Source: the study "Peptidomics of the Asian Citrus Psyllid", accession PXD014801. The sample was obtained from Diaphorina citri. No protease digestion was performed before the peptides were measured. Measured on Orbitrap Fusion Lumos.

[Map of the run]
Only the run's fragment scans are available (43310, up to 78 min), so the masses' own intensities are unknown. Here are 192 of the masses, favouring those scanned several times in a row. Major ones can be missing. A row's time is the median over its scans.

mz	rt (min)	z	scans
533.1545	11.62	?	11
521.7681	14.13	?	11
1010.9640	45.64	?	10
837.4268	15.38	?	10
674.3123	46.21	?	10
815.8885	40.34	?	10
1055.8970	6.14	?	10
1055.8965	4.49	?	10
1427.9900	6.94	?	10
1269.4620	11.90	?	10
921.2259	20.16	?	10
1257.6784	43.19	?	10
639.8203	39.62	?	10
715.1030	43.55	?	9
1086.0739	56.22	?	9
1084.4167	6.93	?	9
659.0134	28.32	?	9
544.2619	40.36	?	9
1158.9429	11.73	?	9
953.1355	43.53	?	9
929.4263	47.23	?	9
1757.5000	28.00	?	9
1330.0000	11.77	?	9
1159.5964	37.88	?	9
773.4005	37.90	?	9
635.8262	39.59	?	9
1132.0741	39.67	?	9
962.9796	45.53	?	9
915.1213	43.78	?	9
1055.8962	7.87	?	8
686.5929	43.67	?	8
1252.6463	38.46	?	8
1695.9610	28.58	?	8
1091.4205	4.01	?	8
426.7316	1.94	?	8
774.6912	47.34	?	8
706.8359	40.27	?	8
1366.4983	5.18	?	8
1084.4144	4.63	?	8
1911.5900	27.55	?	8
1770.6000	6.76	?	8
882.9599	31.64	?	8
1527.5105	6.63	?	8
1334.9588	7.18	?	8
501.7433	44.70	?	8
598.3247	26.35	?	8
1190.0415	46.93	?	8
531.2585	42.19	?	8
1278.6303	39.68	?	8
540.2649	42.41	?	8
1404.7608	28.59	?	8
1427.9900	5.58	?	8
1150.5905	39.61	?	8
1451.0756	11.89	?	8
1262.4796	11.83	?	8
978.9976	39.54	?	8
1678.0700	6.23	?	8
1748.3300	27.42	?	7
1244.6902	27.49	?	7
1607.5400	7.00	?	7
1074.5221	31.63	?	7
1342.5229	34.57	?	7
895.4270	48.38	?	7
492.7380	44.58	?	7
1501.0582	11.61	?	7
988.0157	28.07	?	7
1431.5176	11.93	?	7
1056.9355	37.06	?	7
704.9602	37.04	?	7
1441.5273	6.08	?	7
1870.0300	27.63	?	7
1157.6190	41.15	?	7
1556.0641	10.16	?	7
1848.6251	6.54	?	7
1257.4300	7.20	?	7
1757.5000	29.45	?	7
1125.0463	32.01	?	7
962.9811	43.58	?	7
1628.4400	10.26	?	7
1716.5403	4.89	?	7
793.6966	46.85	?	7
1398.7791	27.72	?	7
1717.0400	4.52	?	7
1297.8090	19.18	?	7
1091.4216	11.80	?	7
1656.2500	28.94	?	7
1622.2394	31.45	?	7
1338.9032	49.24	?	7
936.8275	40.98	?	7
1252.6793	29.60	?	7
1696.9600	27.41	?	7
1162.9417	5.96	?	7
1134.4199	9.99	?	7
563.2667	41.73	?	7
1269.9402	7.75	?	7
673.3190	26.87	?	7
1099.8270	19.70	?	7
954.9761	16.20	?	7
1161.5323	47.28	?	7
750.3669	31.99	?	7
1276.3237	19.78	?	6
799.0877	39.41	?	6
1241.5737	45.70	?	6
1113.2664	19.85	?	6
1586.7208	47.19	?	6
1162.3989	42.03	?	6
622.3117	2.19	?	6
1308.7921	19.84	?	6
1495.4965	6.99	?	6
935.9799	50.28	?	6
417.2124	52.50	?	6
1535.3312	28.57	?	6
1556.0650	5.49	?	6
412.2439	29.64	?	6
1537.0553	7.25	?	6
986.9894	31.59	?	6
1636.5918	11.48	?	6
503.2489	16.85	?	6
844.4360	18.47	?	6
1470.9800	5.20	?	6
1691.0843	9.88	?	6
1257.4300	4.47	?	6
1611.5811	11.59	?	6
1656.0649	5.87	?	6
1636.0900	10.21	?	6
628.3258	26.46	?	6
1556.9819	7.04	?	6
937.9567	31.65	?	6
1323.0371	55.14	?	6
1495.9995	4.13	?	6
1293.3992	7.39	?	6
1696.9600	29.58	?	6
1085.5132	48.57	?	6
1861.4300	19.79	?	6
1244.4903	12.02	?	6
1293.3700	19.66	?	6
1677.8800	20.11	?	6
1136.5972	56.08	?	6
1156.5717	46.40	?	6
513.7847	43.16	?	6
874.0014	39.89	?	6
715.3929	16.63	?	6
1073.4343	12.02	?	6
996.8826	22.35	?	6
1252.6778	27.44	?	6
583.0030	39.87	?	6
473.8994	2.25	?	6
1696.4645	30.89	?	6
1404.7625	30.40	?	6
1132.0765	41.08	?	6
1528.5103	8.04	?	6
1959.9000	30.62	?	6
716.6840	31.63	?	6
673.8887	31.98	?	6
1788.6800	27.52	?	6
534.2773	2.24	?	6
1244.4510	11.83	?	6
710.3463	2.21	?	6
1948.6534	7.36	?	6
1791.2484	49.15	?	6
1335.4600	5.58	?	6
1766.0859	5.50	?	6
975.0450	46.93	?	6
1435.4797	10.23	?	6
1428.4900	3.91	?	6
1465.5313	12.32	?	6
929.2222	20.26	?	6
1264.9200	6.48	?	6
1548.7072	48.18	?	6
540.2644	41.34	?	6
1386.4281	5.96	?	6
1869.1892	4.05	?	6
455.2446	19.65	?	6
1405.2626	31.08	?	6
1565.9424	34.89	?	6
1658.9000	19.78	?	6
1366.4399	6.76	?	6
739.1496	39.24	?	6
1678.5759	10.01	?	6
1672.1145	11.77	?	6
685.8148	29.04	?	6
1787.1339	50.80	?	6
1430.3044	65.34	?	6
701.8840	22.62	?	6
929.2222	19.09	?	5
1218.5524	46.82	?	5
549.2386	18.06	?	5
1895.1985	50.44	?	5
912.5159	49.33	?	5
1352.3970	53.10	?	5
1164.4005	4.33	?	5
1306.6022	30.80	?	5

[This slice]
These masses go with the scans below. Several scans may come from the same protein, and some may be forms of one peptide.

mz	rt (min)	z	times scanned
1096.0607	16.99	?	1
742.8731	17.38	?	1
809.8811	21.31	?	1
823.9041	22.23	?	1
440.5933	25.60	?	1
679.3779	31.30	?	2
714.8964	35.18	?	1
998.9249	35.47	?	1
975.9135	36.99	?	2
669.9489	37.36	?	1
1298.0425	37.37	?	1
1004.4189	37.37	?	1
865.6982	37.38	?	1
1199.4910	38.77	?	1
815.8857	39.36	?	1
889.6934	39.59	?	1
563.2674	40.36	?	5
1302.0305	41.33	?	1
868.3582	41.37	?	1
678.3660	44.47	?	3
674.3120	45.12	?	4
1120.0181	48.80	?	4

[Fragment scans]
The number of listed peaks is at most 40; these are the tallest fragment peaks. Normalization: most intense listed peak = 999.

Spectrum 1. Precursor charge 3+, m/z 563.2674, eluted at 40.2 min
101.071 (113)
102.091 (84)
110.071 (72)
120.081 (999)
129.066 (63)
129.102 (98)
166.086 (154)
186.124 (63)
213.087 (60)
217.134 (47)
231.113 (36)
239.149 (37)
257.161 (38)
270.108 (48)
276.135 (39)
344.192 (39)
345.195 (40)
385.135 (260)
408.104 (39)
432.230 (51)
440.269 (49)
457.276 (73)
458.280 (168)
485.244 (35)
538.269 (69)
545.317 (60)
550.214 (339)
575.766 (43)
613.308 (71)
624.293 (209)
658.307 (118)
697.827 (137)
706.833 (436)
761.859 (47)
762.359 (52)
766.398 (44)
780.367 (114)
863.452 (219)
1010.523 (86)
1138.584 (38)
Ranking:
#1 GAFPPRFDLHPDGDF - 0.90
Ion assignments: 120.08 -> immonium F | 706.83 -> y12(2+) | 550.21 -> y5 | 385.14 -> PDGD internal | 166.09 -> y1 | 697.83 -> y12-18(2+) | 658.31 -> y11(2+) | 780.37 -> y13(2+) | 101.07 -> a2 | 110.07 -> immonium H | 613.31 -> PPRFD internal | 129.07 -> b2 | 213.09 -> PD internal | 762.36 -> b14(2+) 13C | 270.11 -> PDG internal | 761.86 -> b14(2+) | 766.40 -> PRFDLH internal | 276.14 -> b3 | 1138.58 -> b10

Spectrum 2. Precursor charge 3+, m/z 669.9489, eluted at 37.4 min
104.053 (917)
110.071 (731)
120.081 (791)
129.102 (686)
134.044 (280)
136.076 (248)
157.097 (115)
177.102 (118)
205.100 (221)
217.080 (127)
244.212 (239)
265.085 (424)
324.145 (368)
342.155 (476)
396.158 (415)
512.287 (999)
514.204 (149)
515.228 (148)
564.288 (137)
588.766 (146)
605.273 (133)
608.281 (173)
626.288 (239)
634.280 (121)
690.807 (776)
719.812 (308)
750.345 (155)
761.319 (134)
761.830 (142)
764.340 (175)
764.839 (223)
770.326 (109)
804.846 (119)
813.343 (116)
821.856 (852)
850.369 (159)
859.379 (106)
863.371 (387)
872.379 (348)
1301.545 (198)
Ranking:
#1 GFHGDTFSRGFGNFDTMD - 0.99
Ion assignments: 104.05 -> immonium M | 821.86 -> b15(2+) | 120.08 -> immonium F | 690.81 -> b13(2+) | 110.07 -> immonium H | 342.16 -> b3 | 265.09 -> y2 | 863.37 -> b16-18(2+) | 324.15 -> b3-18 | 872.38 -> b16(2+) | 134.04 -> y1 | 764.84 -> b14(2+) 13C | 205.10 -> b2 | 764.34 -> b14(2+) | 514.20 -> b5 | 605.27 -> b11(2+) | 217.08 -> DT internal | 177.10 -> a2 | 813.34 -> b15-17(2+)

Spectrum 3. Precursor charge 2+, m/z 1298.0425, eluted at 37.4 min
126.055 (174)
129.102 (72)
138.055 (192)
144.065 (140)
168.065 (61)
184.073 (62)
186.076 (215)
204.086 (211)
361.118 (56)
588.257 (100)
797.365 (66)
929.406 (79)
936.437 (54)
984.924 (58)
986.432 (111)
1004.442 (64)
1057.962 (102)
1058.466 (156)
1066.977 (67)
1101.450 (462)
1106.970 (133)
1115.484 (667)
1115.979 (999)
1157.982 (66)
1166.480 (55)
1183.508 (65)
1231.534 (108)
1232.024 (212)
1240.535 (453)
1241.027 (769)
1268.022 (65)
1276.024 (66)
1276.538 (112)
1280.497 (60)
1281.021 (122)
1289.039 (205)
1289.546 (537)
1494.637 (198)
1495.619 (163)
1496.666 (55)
Compared with scan 2, this peptide measures about 587.25 Da heavier. Shifted by that mass, divided by the ion's charge: scan 2's b3 to 929.41 (b8 here), b5 to 1101.45 (b10 here), b14(2+) to 1057.96 (b19(2+) here), b15(2+) to 1115.48 (b20(2+) here).
Ranking:
#1 DMNARGFHGDTFSRGFGNFDTMD - 0.90
Ion assignments: 1115.98 -> b20(2+) 13C | 1241.03 -> y22(2+) 13C | 1115.48 -> b20(2+) | 1289.55 -> prec-17(2+) | 1101.45 -> b10 | 1240.54 -> y22(2+) | 1232.02 -> y22-17(2+) | 1289.04 -> prec-18(2+) | 1494.64 -> y13 | 1058.47 -> b19(2+) 13C | 1106.97 -> b20-17(2+) | 986.43 -> b9 | 1231.53 -> b22(2+) | 1057.96 -> b19(2+) | 588.26 -> b5 | 929.41 -> b8 | 361.12 -> b3

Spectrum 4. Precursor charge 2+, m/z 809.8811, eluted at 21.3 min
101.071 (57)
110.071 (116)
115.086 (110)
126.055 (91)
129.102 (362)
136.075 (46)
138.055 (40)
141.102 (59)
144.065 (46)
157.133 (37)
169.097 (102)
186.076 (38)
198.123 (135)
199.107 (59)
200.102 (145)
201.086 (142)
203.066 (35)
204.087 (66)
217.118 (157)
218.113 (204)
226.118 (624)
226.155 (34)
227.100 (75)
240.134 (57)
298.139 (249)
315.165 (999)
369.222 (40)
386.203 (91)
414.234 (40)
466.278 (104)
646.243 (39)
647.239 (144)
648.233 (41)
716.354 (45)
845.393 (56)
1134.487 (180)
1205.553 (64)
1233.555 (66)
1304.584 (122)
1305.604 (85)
Ranking:
#1 KLGDSSQESSDVAPQA - 0.90
Ion assignments: 315.17 -> y3 | 226.12 -> PQ internal | 298.14 -> y3-17 | 218.11 -> y2 | 1134.49 -> b11 | 200.10 -> y2-18 | 201.09 -> y2-17 | 198.12 -> PQ-28 internal | 1304.58 -> b13 | 169.10 -> AP internal | 386.20 -> y4 | 1233.56 -> b12 | 1205.55 -> a12 | 141.10 -> AP-28 internal | 101.07 -> immonium Q | 845.39 -> b8 | 716.35 -> b7 | 414.23 -> b4 | 203.07 -> DS internal

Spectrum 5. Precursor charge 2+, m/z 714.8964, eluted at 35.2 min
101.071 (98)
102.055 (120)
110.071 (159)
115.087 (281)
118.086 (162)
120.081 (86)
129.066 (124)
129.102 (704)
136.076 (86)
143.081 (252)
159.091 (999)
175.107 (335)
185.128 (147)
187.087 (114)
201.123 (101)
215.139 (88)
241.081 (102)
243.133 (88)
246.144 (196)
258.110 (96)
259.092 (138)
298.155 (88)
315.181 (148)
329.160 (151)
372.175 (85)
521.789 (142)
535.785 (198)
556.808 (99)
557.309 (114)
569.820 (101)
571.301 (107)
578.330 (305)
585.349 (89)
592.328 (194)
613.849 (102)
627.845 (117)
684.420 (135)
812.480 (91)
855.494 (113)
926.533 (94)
Ranking:
#1 AAWKKVQEELAGV - 0.99
Ion assignments: 159.09 -> immonium W | 175.11 -> y2 | 115.09 -> a2 | 143.08 -> b2 | 535.79 -> b9(2+) | 246.14 -> y3 | 592.33 -> b10(2+) | 118.09 -> y1 | 329.16 -> b3 | 315.18 -> WK internal | 185.13 -> LA internal | 259.09 -> EE internal | 684.42 -> b6 | 129.07 -> AG internal | 102.06 -> immonium E | 627.85 -> b11(2+) | 241.08 -> EE-18 internal | 101.07 -> immonium Q | 258.11 -> QE internal | 812.48 -> b7 | 585.35 -> b5 | 215.14 -> EL-28 internal | 243.13 -> EL internal | 372.18 -> EEL internal

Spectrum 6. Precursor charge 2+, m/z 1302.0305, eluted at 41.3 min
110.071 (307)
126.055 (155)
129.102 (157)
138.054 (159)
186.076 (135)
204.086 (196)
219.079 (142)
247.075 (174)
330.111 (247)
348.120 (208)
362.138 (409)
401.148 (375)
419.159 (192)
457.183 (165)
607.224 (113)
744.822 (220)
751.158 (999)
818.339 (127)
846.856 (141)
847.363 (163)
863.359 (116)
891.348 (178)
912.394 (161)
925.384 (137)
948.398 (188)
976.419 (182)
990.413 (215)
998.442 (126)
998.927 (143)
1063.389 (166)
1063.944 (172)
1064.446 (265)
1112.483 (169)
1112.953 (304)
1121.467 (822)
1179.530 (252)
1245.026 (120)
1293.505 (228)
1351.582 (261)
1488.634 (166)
Ranking:
#1 DMTAMGFHGDTFNRGFGHFDPMD - 0.90
Ion assignments: 1121.47 -> b20(2+) | 362.14 -> y3 | 401.15 -> b4-18 | 110.07 -> immonium H | 1112.95 -> b20-17(2+) | 1064.45 -> b19(2+) 13C | 330.11 -> b3-18 | 1293.51 -> prec-17(2+) | 990.41 -> b18(2+) | 348.12 -> b3 | 419.16 -> b4 | 891.35 -> b8 | 247.08 -> b2 | 1063.94 -> b19(2+) | 1063.39 -> b10 | 457.18 -> FHGD internal | 998.93 -> y17(2+) | 219.08 -> a2 | 925.38 -> y16(2+) | 607.22 -> b6

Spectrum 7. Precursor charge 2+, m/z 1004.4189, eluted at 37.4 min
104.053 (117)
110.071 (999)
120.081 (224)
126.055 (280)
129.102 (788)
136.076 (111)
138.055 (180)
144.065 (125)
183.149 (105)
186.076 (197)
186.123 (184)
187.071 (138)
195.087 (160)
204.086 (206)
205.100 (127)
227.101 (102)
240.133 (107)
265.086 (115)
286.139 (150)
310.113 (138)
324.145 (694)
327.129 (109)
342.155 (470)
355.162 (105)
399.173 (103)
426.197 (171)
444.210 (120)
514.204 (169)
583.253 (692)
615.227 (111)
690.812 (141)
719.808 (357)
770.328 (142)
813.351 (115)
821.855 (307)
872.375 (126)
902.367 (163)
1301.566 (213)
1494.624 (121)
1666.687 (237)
The same neutral mass as scan 2, in a different charge state and at about the same time. The peaks in common include that scan's b2, b3, b5, b13(2+), b15(2+), b16(2+) and y2.
Ranking:
#1 GFHGDTFSRGFGNFDTMD - 0.90
Ion assignments: 110.07 -> immonium H | 324.15 -> b3-18 | 342.16 -> b3 | 821.86 -> b15(2+) | 1666.69 -> y15 | 120.08 -> immonium F | 514.20 -> b5 | 902.37 -> y16(2+) | 195.09 -> HG internal | 690.81 -> b13(2+) | 310.11 -> HGD internal | 205.10 -> b2 | 872.38 -> b16(2+) | 1494.62 -> y13 | 104.05 -> immonium M | 265.09 -> y2 | 813.35 -> b15-17(2+) | 399.17 -> b4

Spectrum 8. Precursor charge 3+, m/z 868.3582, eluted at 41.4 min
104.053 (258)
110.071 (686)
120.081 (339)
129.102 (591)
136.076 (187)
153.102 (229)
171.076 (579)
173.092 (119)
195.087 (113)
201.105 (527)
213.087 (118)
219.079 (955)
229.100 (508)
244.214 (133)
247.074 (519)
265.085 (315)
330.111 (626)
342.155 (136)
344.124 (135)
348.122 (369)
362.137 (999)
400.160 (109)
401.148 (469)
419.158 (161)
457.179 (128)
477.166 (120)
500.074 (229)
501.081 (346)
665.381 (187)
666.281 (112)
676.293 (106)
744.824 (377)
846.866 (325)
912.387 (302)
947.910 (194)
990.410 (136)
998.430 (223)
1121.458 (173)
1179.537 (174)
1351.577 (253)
Same neutral mass as scan 6, in a different charge state and at about the same time. The peaks in common include that scan's b2, b3, b4, b18(2+), b20(2+) and y3.
Ranking:
#1 DMTAMGFHGDTFNRGFGHFDPMD - 0.90
Ion assignments: 362.14 -> y3 | 219.08 -> a2 | 110.07 -> immonium H | 330.11 -> b3-18 | 201.11 -> PM-28 internal | 247.07 -> b2 | 229.10 -> PM internal | 401.15 -> b4-18 | 348.12 -> b3 | 120.08 -> immonium F | 265.09 -> y2 | 104.05 -> immonium M | 1121.46 -> b20(2+) | 419.16 -> b4 | 342.16 -> GFH internal | 990.41 -> b18(2+) | 344.12 -> y3-18 | 457.18 -> FHGD internal | 477.17 -> y4 | 173.09 -> TA internal | 213.09 -> DP internal | 195.09 -> HG internal | 400.16 -> HFD internal

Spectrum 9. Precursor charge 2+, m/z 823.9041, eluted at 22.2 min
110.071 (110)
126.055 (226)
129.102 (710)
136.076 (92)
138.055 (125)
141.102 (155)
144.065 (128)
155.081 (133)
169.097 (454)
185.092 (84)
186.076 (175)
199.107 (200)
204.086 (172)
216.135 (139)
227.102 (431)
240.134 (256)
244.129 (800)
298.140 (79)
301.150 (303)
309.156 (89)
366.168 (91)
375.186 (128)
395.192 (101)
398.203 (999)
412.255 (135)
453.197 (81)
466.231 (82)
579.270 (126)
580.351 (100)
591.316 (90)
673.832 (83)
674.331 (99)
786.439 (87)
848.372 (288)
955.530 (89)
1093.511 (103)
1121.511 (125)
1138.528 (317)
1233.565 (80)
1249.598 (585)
Ranking:
#1 RYQMPGDTTAKPGPGA - 0.90
Ion assignments: 398.20 -> y5 | 244.13 -> y3 | 1249.60 -> b11 | 301.15 -> y4 | 848.37 -> b7 | 579.27 -> b4 | 1121.51 -> b10 | 1093.51 -> a10 | 674.33 -> b12(2+) 13C | 136.08 -> immonium Y | 309.16 -> PGPG internal | 673.83 -> b12(2+)

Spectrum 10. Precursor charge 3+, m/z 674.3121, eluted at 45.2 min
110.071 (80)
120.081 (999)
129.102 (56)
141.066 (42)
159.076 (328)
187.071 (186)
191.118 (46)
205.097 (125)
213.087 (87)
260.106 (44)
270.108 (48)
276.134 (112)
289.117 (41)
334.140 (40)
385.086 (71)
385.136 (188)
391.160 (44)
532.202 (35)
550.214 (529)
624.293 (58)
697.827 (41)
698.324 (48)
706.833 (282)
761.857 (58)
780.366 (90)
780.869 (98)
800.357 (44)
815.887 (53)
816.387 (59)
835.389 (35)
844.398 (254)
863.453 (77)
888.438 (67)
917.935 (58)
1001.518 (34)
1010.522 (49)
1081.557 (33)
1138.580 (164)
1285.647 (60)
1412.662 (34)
Compared with scan 1, this peptide measures about 333.13 Da heavier. The peaks in common include scan 1's y5, y12(2+) and y13(2+).
Ranking:
#1 DAFGAFPPRFDLHPDGDF - 0.90
Ion assignments: 120.08 -> immonium F | 550.21 -> y5 | 159.08 -> a2 | 706.83 -> y12(2+) | 844.40 -> y15(2+) | 385.14 -> PDGD internal | 187.07 -> b2 | 205.10 -> FG internal | 276.13 -> AFG internal | 780.87 -> y13(2+) 13C | 780.37 -> y13(2+) | 213.09 -> PD internal | 110.07 -> immonium H | 816.39 -> y14(2+) 13C | 917.94 -> y16(2+) | 815.89 -> y14(2+) | 698.32 -> y12-17(2+) | 270.11 -> PDG internal | 391.16 -> b4 | 800.36 -> y7 | 697.83 -> y12-18(2+) | 334.14 -> b3 | 835.39 -> y15-18(2+) | 532.20 -> y5-18 | 1412.66 -> y12

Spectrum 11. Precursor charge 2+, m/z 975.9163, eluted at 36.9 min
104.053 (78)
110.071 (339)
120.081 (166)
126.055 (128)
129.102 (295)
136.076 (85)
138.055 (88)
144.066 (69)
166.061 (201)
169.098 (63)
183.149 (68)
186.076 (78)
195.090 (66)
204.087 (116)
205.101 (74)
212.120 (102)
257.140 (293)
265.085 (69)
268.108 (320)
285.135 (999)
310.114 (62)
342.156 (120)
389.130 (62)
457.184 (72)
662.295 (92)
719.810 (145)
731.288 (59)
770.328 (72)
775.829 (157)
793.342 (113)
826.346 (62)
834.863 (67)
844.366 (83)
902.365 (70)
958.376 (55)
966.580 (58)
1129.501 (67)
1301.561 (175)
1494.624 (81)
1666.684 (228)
Compared with scan 7, the neutral mass is about 57.01 Da lighter. Shared peaks include that scan's y2, y13, y15 and y16(2+). Moved by the same mass, divided by the ion's charge: that scan's b13(2+) to 662.30 (b12(2+) here), b15(2+) to 793.34 (b14(2+) here).
Ranking:
#1 FHGDTFSRGFGNFDTMD - 0.90
Ion assignments: 285.14 -> b2 | 110.07 -> immonium H | 257.14 -> a2 | 1666.68 -> y15 | 120.08 -> immonium F | 342.16 -> b3 | 793.34 -> b14(2+) | 662.30 -> b12(2+) | 1494.62 -> y13 | 104.05 -> immonium M | 457.18 -> b4 | 902.37 -> y16(2+) | 265.09 -> y2 | 834.86 -> b15-18(2+) | 195.09 -> HG internal | 310.11 -> HGD internal

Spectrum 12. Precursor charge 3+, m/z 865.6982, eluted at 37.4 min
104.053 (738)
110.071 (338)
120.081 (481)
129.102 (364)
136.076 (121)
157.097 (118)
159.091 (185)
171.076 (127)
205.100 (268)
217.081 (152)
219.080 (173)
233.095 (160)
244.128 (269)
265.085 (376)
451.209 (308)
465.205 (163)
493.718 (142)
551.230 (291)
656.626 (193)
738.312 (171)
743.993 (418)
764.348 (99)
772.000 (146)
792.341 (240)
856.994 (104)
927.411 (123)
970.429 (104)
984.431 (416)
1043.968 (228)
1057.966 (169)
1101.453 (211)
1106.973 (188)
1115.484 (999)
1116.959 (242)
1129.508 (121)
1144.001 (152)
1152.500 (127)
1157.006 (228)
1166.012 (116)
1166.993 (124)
Same neutral mass as scan 3, at another charge and at about the same time. Shared peaks include scan 3's b10, b19(2+) and b20(2+).
Ranking:
#1 DMNARGFHGDTFSRGFGNFDTMD - 0.90
Ion assignments: 1115.48 -> b20(2+) | 104.05 -> immonium M | 120.08 -> immonium F | 984.43 -> b18(2+) | 265.09 -> y2 | 110.07 -> immonium H | 551.23 -> b10(2+) | 205.10 -> TM-28 internal | 792.34 -> b7 | 1157.01 -> b21-18(2+) | 1101.45 -> b10 | 1106.97 -> b20-17(2+) | 219.08 -> a2 | 1057.97 -> b19(2+) | 465.21 -> b8(2+) | 233.10 -> TM internal | 217.08 -> DT internal | 493.72 -> b9(2+) | 927.41 -> b17(2+) | 1166.01 -> b21(2+) | 764.35 -> a7

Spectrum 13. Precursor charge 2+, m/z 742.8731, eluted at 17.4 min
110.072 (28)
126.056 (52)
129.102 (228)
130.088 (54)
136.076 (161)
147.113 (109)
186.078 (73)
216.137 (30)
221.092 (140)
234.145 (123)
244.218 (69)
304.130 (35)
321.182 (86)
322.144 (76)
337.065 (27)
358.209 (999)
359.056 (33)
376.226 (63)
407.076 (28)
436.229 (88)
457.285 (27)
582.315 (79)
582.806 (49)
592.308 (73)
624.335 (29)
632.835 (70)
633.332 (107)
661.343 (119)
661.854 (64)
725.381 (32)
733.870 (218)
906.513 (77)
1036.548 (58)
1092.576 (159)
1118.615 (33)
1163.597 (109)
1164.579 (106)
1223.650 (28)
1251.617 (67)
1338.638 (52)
Ranking:
#1 YGTAGELRTSGASSK - 0.99
Ion assignments: 129.10 -> y1-18 | 733.87 -> prec-18(2+) | 136.08 -> immonium Y | 1092.58 -> y11 | 221.09 -> b2 | 234.15 -> y2 | 661.34 -> y14(2+) | 147.11 -> y1 | 1163.60 -> y12 | 633.33 -> y13(2+) 13C | 1164.58 -> b12 | 321.18 -> y3 | 582.32 -> y12(2+) | 906.51 -> y9 | 322.14 -> b3 | 632.84 -> y13(2+) | 1251.62 -> b13 | 130.09 -> y1-17 | 1338.64 -> b14 | 304.13 -> b3-18 | 216.14 -> y2-18

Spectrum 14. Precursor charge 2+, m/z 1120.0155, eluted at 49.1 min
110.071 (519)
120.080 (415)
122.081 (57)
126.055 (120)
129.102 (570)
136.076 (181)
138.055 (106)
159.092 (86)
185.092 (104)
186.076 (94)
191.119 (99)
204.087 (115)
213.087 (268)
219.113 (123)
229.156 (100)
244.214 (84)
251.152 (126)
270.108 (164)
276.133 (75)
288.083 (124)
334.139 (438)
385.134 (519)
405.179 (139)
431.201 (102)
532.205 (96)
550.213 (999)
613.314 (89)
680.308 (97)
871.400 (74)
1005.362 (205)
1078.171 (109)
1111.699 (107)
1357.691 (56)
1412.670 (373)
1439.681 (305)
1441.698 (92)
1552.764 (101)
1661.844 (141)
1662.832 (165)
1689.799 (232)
Compared with scan 10, this peptide measures about 218.10 Da heavier. Recurring here: that scan's y5 and y12. Moved by the same mass: scan 10's b2 to 405.18 (b4 here).
Ranking:
#1 FADAFGAFPPRFDLHPDGDF - 0.90
Ion assignments: 550.21 -> y5 | 110.07 -> immonium H | 385.13 -> PDGD internal | 334.14 -> b3 | 120.08 -> immonium F | 1412.67 -> y12 | 1439.68 -> b13 | 213.09 -> PD internal | 1689.80 -> b15 | 270.11 -> PDG internal | 405.18 -> b4 | 251.15 -> LH internal | 288.08 -> DGD internal | 219.11 -> b2 | 185.09 -> PD-28 internal | 1552.76 -> b14 | 191.12 -> a2 | 680.31 -> b7 | 532.21 -> y5-18 | 613.31 -> PPRFD internal | 276.13 -> AFG internal

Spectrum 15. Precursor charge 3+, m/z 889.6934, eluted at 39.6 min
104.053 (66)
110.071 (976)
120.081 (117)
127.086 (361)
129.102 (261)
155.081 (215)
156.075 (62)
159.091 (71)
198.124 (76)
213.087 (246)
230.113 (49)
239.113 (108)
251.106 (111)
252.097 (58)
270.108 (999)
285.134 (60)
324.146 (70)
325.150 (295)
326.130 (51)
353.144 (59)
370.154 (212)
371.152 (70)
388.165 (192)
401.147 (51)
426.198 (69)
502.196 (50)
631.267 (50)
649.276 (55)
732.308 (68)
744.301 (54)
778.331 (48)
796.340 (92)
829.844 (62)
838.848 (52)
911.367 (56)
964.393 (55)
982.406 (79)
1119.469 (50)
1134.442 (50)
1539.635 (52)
Ranking:
#1 GPDMTSTDWHGDTFHADFGGFHTM - 0.99
Ion assignments: 270.11 -> b3 | 110.07 -> immonium H | 127.09 -> a2 | 213.09 -> PD internal | 155.08 -> b2 | 370.15 -> y3-18 | 388.17 -> y3 | 120.08 -> immonium F | 251.11 -> y2 | 239.11 -> HT internal | 796.34 -> y7 | 982.41 -> y9 | 159.09 -> immonium W | 324.15 -> WH internal | 104.05 -> immonium M | 829.84 -> y15-18(2+) | 285.13 -> FH internal | 252.10 -> b3-18 | 911.37 -> y8 | 649.28 -> y6 | 964.39 -> y9-18 | 1539.64 -> y14 | 838.85 -> y15(2+) | 401.15 -> b4 | 502.20 -> b5 | 631.27 -> y6-18 | 1119.47 -> y10 | 778.33 -> y7-18

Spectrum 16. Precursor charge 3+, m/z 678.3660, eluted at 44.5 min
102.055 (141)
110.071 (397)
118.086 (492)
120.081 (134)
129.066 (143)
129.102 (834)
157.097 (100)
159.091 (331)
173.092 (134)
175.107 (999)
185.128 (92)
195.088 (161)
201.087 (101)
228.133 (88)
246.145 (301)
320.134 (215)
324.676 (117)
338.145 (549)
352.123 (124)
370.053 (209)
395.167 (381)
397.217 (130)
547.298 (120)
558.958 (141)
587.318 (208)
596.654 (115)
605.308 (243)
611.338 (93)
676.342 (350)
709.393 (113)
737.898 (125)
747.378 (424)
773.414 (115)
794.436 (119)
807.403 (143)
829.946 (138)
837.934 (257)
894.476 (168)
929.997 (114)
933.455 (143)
Compared with scan 5, this peptide measures about 604.30 Da heavier. The peaks in common include scan 5's y1, y2 and y3. Moved by the same mass, divided by the ion's charge: that scan's b2 to 747.38 (b8 here), b3 to 933.46 (b9 here), b9(2+) to 837.93 (b15(2+) here), b10(2+) to 894.48 (b16(2+) here), b11(2+) to 930.00 (b17(2+) here).
Ranking:
#1 AEHGPLAAWKKVQEELAGV - 0.99
Ion assignments: 175.11 -> y2 | 338.15 -> b3 | 118.09 -> y1 | 747.38 -> b8 | 110.07 -> immonium H | 395.17 -> b4 | 676.34 -> b7 | 159.09 -> immonium W | 246.15 -> y3 | 837.93 -> b15(2+) | 605.31 -> b6 | 320.13 -> b3-18 | 894.48 -> b16(2+) | 195.09 -> HG internal | 129.07 -> AG internal | 933.46 -> b9 | 102.06 -> immonium E | 173.09 -> a2 | 773.41 -> b14(2+) | 930.00 -> b17(2+) | 201.09 -> b2 | 157.10 -> y2-18 | 185.13 -> LA internal | 228.13 -> y3-18

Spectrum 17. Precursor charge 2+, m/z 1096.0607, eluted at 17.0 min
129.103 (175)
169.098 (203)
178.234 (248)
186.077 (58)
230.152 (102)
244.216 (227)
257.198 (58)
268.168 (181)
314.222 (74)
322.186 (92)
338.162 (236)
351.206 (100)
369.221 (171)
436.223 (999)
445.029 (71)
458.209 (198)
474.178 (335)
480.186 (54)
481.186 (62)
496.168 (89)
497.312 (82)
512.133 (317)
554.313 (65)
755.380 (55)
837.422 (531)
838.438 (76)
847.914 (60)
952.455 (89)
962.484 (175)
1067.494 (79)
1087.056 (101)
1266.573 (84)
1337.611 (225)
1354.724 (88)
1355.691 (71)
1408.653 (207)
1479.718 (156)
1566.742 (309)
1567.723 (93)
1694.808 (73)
Ranking:
#1 PAVTKKSAAAAQDDGPEAGGPPR - 0.99
Ion assignments: 837.42 -> y9 | 1566.74 -> y17 | 1337.61 -> y14 | 1408.65 -> y15 | 169.10 -> b2 | 268.17 -> b3 | 962.48 -> y20(2+) | 369.22 -> y3 | 1479.72 -> y16 | 230.15 -> TK internal | 1087.06 -> prec-18(2+) | 351.21 -> b4-18 | 952.46 -> y10 | 1354.72 -> b14 | 1266.57 -> y13 | 497.31 -> b5 | 1067.49 -> y11 | 1694.81 -> y18 | 554.31 -> y6 | 847.91 -> y18(2+) | 257.20 -> KK internal

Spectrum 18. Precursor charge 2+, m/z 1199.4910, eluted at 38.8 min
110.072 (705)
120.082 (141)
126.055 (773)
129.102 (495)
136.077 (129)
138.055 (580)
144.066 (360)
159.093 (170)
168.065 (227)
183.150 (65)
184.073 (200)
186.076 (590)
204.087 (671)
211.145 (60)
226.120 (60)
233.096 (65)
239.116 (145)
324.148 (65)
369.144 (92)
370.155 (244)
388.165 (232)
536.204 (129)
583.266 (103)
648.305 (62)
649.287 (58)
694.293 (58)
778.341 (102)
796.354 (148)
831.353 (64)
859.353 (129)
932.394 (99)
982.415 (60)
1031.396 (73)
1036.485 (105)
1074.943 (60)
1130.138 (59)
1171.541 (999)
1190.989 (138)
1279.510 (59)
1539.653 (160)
Compared with scan 15, the neutral mass is about 269.09 Da lighter. The peaks in common include that scan's y3, y6, y7, y9 and y14.
Ranking:
#1 MTSTDWHGDTFHADFGGFHTM - 0.90
Ion assignments: 110.07 -> immonium H | 370.16 -> y3-18 | 388.17 -> y3 | 159.09 -> immonium W | 1539.65 -> y14 | 796.35 -> y7 | 120.08 -> immonium F | 1190.99 -> prec-17(2+) | 859.35 -> b7 | 536.20 -> b5 | 778.34 -> y7-18 | 932.39 -> b17(2+) | 1031.40 -> b9 | 233.10 -> b2 | 831.35 -> a7 | 982.42 -> y9 | 1279.51 -> b11 | 649.29 -> y6

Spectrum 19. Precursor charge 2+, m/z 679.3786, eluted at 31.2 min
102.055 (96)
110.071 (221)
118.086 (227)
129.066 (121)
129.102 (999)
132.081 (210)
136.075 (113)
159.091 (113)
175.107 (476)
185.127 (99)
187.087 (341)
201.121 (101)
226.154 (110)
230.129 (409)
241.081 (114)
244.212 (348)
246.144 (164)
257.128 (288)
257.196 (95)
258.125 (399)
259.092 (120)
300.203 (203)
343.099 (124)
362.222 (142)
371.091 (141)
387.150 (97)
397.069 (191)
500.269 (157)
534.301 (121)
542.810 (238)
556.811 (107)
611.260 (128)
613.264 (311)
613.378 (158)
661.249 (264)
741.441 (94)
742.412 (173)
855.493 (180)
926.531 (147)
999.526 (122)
Against scan 5, this peptide measures about 71.04 Da lighter. Recurring here: that scan's y1, y2 and y3. Moved by the same mass, divided by the ion's charge: scan 5's b3 to 258.13 (b2 here), b6 to 613.38 (b5 here), b7 to 741.44 (b6 here), b9(2+) to 500.27 (b8(2+) here), b10(2+) to 556.81 (b9(2+) here).
Ranking:
#1 AWKKVQEELAGV - 0.99
Ion assignments: 175.11 -> y2 | 230.13 -> a2 | 258.13 -> b2 | 118.09 -> y1 | 246.14 -> y3 | 613.38 -> b5 | 500.27 -> b8(2+) | 362.22 -> b6-18(2+) | 999.53 -> b8 | 159.09 -> immonium W | 556.81 -> b9(2+) | 387.15 -> QEE internal | 102.06 -> immonium E | 741.44 -> b6

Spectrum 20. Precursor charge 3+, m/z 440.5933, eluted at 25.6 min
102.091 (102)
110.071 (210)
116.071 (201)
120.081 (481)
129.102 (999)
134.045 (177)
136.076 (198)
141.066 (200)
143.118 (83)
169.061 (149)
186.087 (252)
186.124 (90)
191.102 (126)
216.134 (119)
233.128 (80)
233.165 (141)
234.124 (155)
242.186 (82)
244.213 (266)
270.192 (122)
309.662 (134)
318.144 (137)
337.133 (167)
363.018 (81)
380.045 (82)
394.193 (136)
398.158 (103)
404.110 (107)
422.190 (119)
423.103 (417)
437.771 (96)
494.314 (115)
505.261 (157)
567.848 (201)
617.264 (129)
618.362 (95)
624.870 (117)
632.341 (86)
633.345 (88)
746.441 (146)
Ranking:
#1 ANFLKKLGKETA - 0.99
Ion assignments: 120.08 -> immonium F | 186.09 -> b2 | 567.85 -> y10(2+) | 505.26 -> y5 | 169.06 -> b2-17 | 746.44 -> y7 | 191.10 -> y2 | 624.87 -> y11(2+) | 494.31 -> y9(2+) | 437.77 -> y8(2+)

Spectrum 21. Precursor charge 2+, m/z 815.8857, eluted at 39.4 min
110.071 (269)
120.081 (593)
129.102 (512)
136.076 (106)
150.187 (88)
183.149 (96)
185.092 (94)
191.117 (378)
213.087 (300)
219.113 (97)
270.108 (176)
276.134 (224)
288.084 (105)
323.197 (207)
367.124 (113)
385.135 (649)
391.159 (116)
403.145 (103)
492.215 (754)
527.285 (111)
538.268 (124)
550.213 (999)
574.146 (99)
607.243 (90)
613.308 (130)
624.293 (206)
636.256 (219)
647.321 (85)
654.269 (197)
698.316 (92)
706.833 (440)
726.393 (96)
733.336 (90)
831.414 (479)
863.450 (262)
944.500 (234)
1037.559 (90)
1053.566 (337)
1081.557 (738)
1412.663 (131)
Compared with scan 1, this peptide measures about 57.02 Da lighter. Recurring here: scan 1's y5 and y12(2+). Moved by the same mass: scan 1's b3 to 219.11 (b2 here), b10 to 1081.56 (b9 here).
Ranking:
#1 AFPPRFDLHPDGDF - 0.90
Ion assignments: 550.21 -> y5 | 1081.56 -> b9 | 385.14 -> PDGD internal | 120.08 -> immonium F | 831.41 -> b7 | 706.83 -> y12(2+) | 191.12 -> a2 | 1053.57 -> a9 | 213.09 -> PD internal | 110.07 -> immonium H | 944.50 -> b8 | 270.11 -> PDG internal | 1412.66 -> y12 | 613.31 -> PPRFD internal | 288.08 -> DGD internal | 219.11 -> b2 | 726.39 -> PPRFDL internal | 185.09 -> PD-28 internal | 698.32 -> y12-17(2+) | 647.32 -> b11(2+)

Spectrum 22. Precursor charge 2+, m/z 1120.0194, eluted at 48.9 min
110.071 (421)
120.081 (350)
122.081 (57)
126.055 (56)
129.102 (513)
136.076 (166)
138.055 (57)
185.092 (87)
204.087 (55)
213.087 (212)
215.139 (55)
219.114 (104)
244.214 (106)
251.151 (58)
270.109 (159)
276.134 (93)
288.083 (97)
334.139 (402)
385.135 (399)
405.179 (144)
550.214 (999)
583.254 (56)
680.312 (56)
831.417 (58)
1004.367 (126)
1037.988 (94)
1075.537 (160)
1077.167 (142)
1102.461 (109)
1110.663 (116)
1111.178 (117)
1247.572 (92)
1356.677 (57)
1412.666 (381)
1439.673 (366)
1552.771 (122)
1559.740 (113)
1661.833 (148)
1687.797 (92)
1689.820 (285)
Same precursor as scan 14 and at about the same time. Shared peaks include that scan's b3, b4, b7, b13, b14, b15, y5 and y12.
Ranking:
#1 FADAFGAFPPRFDLHPDGDF - 0.90
Ion assignments: 550.21 -> y5 | 110.07 -> immonium H | 334.14 -> b3 | 385.14 -> PDGD internal | 1412.67 -> y12 | 1439.67 -> b13 | 120.08 -> immonium F | 1689.82 -> b15 | 213.09 -> PD internal | 270.11 -> PDG internal | 1661.83 -> a15 | 405.18 -> b4 | 1552.77 -> b14 | 1559.74 -> y13 | 219.11 -> b2 | 288.08 -> DGD internal | 1037.99 -> y19-17(2+) | 276.13 -> AFG internal | 1687.80 -> y15 | 185.09 -> PD-28 internal | 251.15 -> LH internal | 680.31 -> b7

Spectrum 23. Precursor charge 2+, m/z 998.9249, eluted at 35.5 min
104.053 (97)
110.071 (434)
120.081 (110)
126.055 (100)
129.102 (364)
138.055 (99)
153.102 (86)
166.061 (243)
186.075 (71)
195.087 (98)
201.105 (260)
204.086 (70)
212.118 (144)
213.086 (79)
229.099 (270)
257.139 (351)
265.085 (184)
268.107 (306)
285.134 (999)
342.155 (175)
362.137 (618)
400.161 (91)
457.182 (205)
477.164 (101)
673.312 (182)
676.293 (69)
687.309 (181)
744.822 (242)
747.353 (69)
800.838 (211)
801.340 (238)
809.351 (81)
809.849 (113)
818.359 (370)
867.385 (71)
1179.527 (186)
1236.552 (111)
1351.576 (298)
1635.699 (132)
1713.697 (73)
Compared with scan 6, the neutral mass is about 606.21 Da lighter. The peaks in common include that scan's y3. Moved by the same mass, divided by the ion's charge: that scan's b8 to 285.13 (b2 here), b10 to 457.18 (b4 here), b18(2+) to 687.31 (b12(2+) here), b20(2+) to 818.36 (b14(2+) here).
Ranking:
#1 FHGDTFNRGFGHFDPMD - 0.99
Ion assignments: 285.13 -> b2 | 362.14 -> y3 | 110.07 -> immonium H | 818.36 -> b14(2+) | 257.14 -> a2 | 229.10 -> PM internal | 201.11 -> PM-28 internal | 457.18 -> b4 | 1179.53 -> b10 | 265.09 -> y2 | 687.31 -> b12(2+) | 342.16 -> b3 | 1635.70 -> b14 | 809.85 -> b14-17(2+) | 1236.55 -> b11 | 120.08 -> immonium F | 477.16 -> y4 | 195.09 -> HG internal | 104.05 -> immonium M | 400.16 -> HFD internal | 809.35 -> b14-18(2+) | 213.09 -> DP internal

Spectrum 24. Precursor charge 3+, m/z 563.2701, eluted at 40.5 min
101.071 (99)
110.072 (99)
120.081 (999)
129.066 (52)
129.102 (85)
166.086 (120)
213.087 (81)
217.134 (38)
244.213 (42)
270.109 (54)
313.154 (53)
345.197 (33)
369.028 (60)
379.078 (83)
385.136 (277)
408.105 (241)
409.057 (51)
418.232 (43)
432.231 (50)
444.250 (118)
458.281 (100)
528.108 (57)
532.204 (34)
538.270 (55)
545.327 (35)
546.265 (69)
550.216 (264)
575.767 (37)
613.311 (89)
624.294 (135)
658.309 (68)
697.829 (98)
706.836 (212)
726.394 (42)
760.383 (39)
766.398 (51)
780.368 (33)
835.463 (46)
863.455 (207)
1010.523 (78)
Same precursor as scan 1 and at about the same time. Shared peaks include that scan's b2, y1, y5, y11(2+), y12(2+) and y13(2+).
Ranking:
#1 GAFPPRFDLHPDGDF - 0.90
Ion assignments: 120.08 -> immonium F | 385.14 -> PDGD internal | 550.22 -> y5 | 706.84 -> y12(2+) | 166.09 -> y1 | 110.07 -> immonium H | 101.07 -> a2 | 697.83 -> y12-18(2+) | 613.31 -> PPRFD internal | 213.09 -> PD internal | 658.31 -> y11(2+) | 270.11 -> PDG internal | 129.07 -> b2 | 766.40 -> PRFDLH internal | 726.39 -> PPRFDL internal | 532.20 -> y5-18 | 780.37 -> y13(2+)

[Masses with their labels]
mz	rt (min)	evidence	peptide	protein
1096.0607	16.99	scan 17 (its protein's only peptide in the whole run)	PAVTKKSAAAAQDDGPEAGGPPR	Synaptosomal-associated protein (A0A3Q0IS99) (rests on one peptide)
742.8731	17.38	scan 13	YGTAGELRTSGASSK	Uncharacterized protein LOC103523210 (A0A1S3DR14)
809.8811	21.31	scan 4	KLGDSSQESSDVAPQA	Uncharacterized protein LOC103523210 (A0A1S3DR14)
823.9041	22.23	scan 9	RYQMPGDTTAKPGPGA	Flocculation protein FLO11-like (A0A3Q0IVL7)
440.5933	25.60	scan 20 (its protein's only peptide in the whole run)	ANFLKKLGKETA	Large ribosomal subunit protein uL18 (A0A1S3D5P5) (rests on one peptide)
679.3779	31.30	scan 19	AWKKVQEELAGV	Large ribosomal subunit protein uL16 (A0A3Q0IWT8)
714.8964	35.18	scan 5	AAWKKVQEELAGV	Large ribosomal subunit protein uL16 (A0A3Q0IWT8)
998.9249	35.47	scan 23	FHGDTFNRGFGHFDPMD	Uncharacterized protein LOC103514327 (A0A1S3DB91)
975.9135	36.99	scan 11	FHGDTFSRGFGNFDTMD	Uncharacterized protein LOC103514327 (A0A1S3DB91)
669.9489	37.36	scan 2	GFHGDTFSRGFGNFDTMD	Uncharacterized protein LOC103514327 (A0A1S3DB91)
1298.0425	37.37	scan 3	DMNARGFHGDTFSRGFGNFDTMD	Uncharacterized protein LOC103514327 (A0A1S3DB91)
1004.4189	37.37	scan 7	GFHGDTFSRGFGNFDTMD	Uncharacterized protein LOC103514327 (A0A1S3DB91)
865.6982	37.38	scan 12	DMNARGFHGDTFSRGFGNFDTMD	Uncharacterized protein LOC103514327 (A0A1S3DB91)
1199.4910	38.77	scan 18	MTSTDWHGDTFHADFGGFHTM	Uncharacterized protein LOC103514327 (A0A1S3DB91)
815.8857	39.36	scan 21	AFPPRFDLHPDGDF	Myosin heavy chain, muscle-like (A0A3Q0IZQ4)
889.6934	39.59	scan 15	GPDMTSTDWHGDTFHADFGGFHTM	Uncharacterized protein LOC103514327 (A0A1S3DB91)
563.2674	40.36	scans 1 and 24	GAFPPRFDLHPDGDF	Myosin heavy chain, muscle-like (A0A3Q0IZQ4)
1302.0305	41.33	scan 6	DMTAMGFHGDTFNRGFGHFDPMD	Uncharacterized protein LOC103514327 (A0A1S3DB91)
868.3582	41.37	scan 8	DMTAMGFHGDTFNRGFGHFDPMD	Uncharacterized protein LOC103514327 (A0A1S3DB91)
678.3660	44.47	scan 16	AEHGPLAAWKKVQEELAGV	Large ribosomal subunit protein uL16 (A0A3Q0IWT8)
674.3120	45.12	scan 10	DAFGAFPPRFDLHPDGDF	Myosin heavy chain, muscle-like (A0A3Q0IZQ4)
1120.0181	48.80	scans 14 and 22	FADAFGAFPPRFDLHPDGDF	Myosin heavy chain, muscle-like (A0A3Q0IZQ4)

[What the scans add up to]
- Scans 1, 10, 14, 21, 22 and 24: 4 peptides of Myosin heavy chain, muscle-like (LOC103512418, A0A3Q0IZQ4). These scans cover residues 1209-1228 of its 1228 residues.
- Scans 2, 3, 6, 7, 8, 11, 12, 15, 18 and 23: 7 peptides of Uncharacterized protein LOC103514327 (LOC103514327, A0A1S3DB91). These scans cover residues 281-303, 308-330 and 565-588 of its 589 residues.
- Scans 4 and 13: 2 peptides of Uncharacterized protein LOC103523210 (LOC103523210, A0A1S3DR14). These scans cover residues 54-83 of its 117 residues.
- Scans 5, 16 and 19: 3 peptides of Large ribosomal subunit protein uL16 (LOC103508448, A0A3Q0IWT8). These scans cover residues 207-225 of its 225 residues.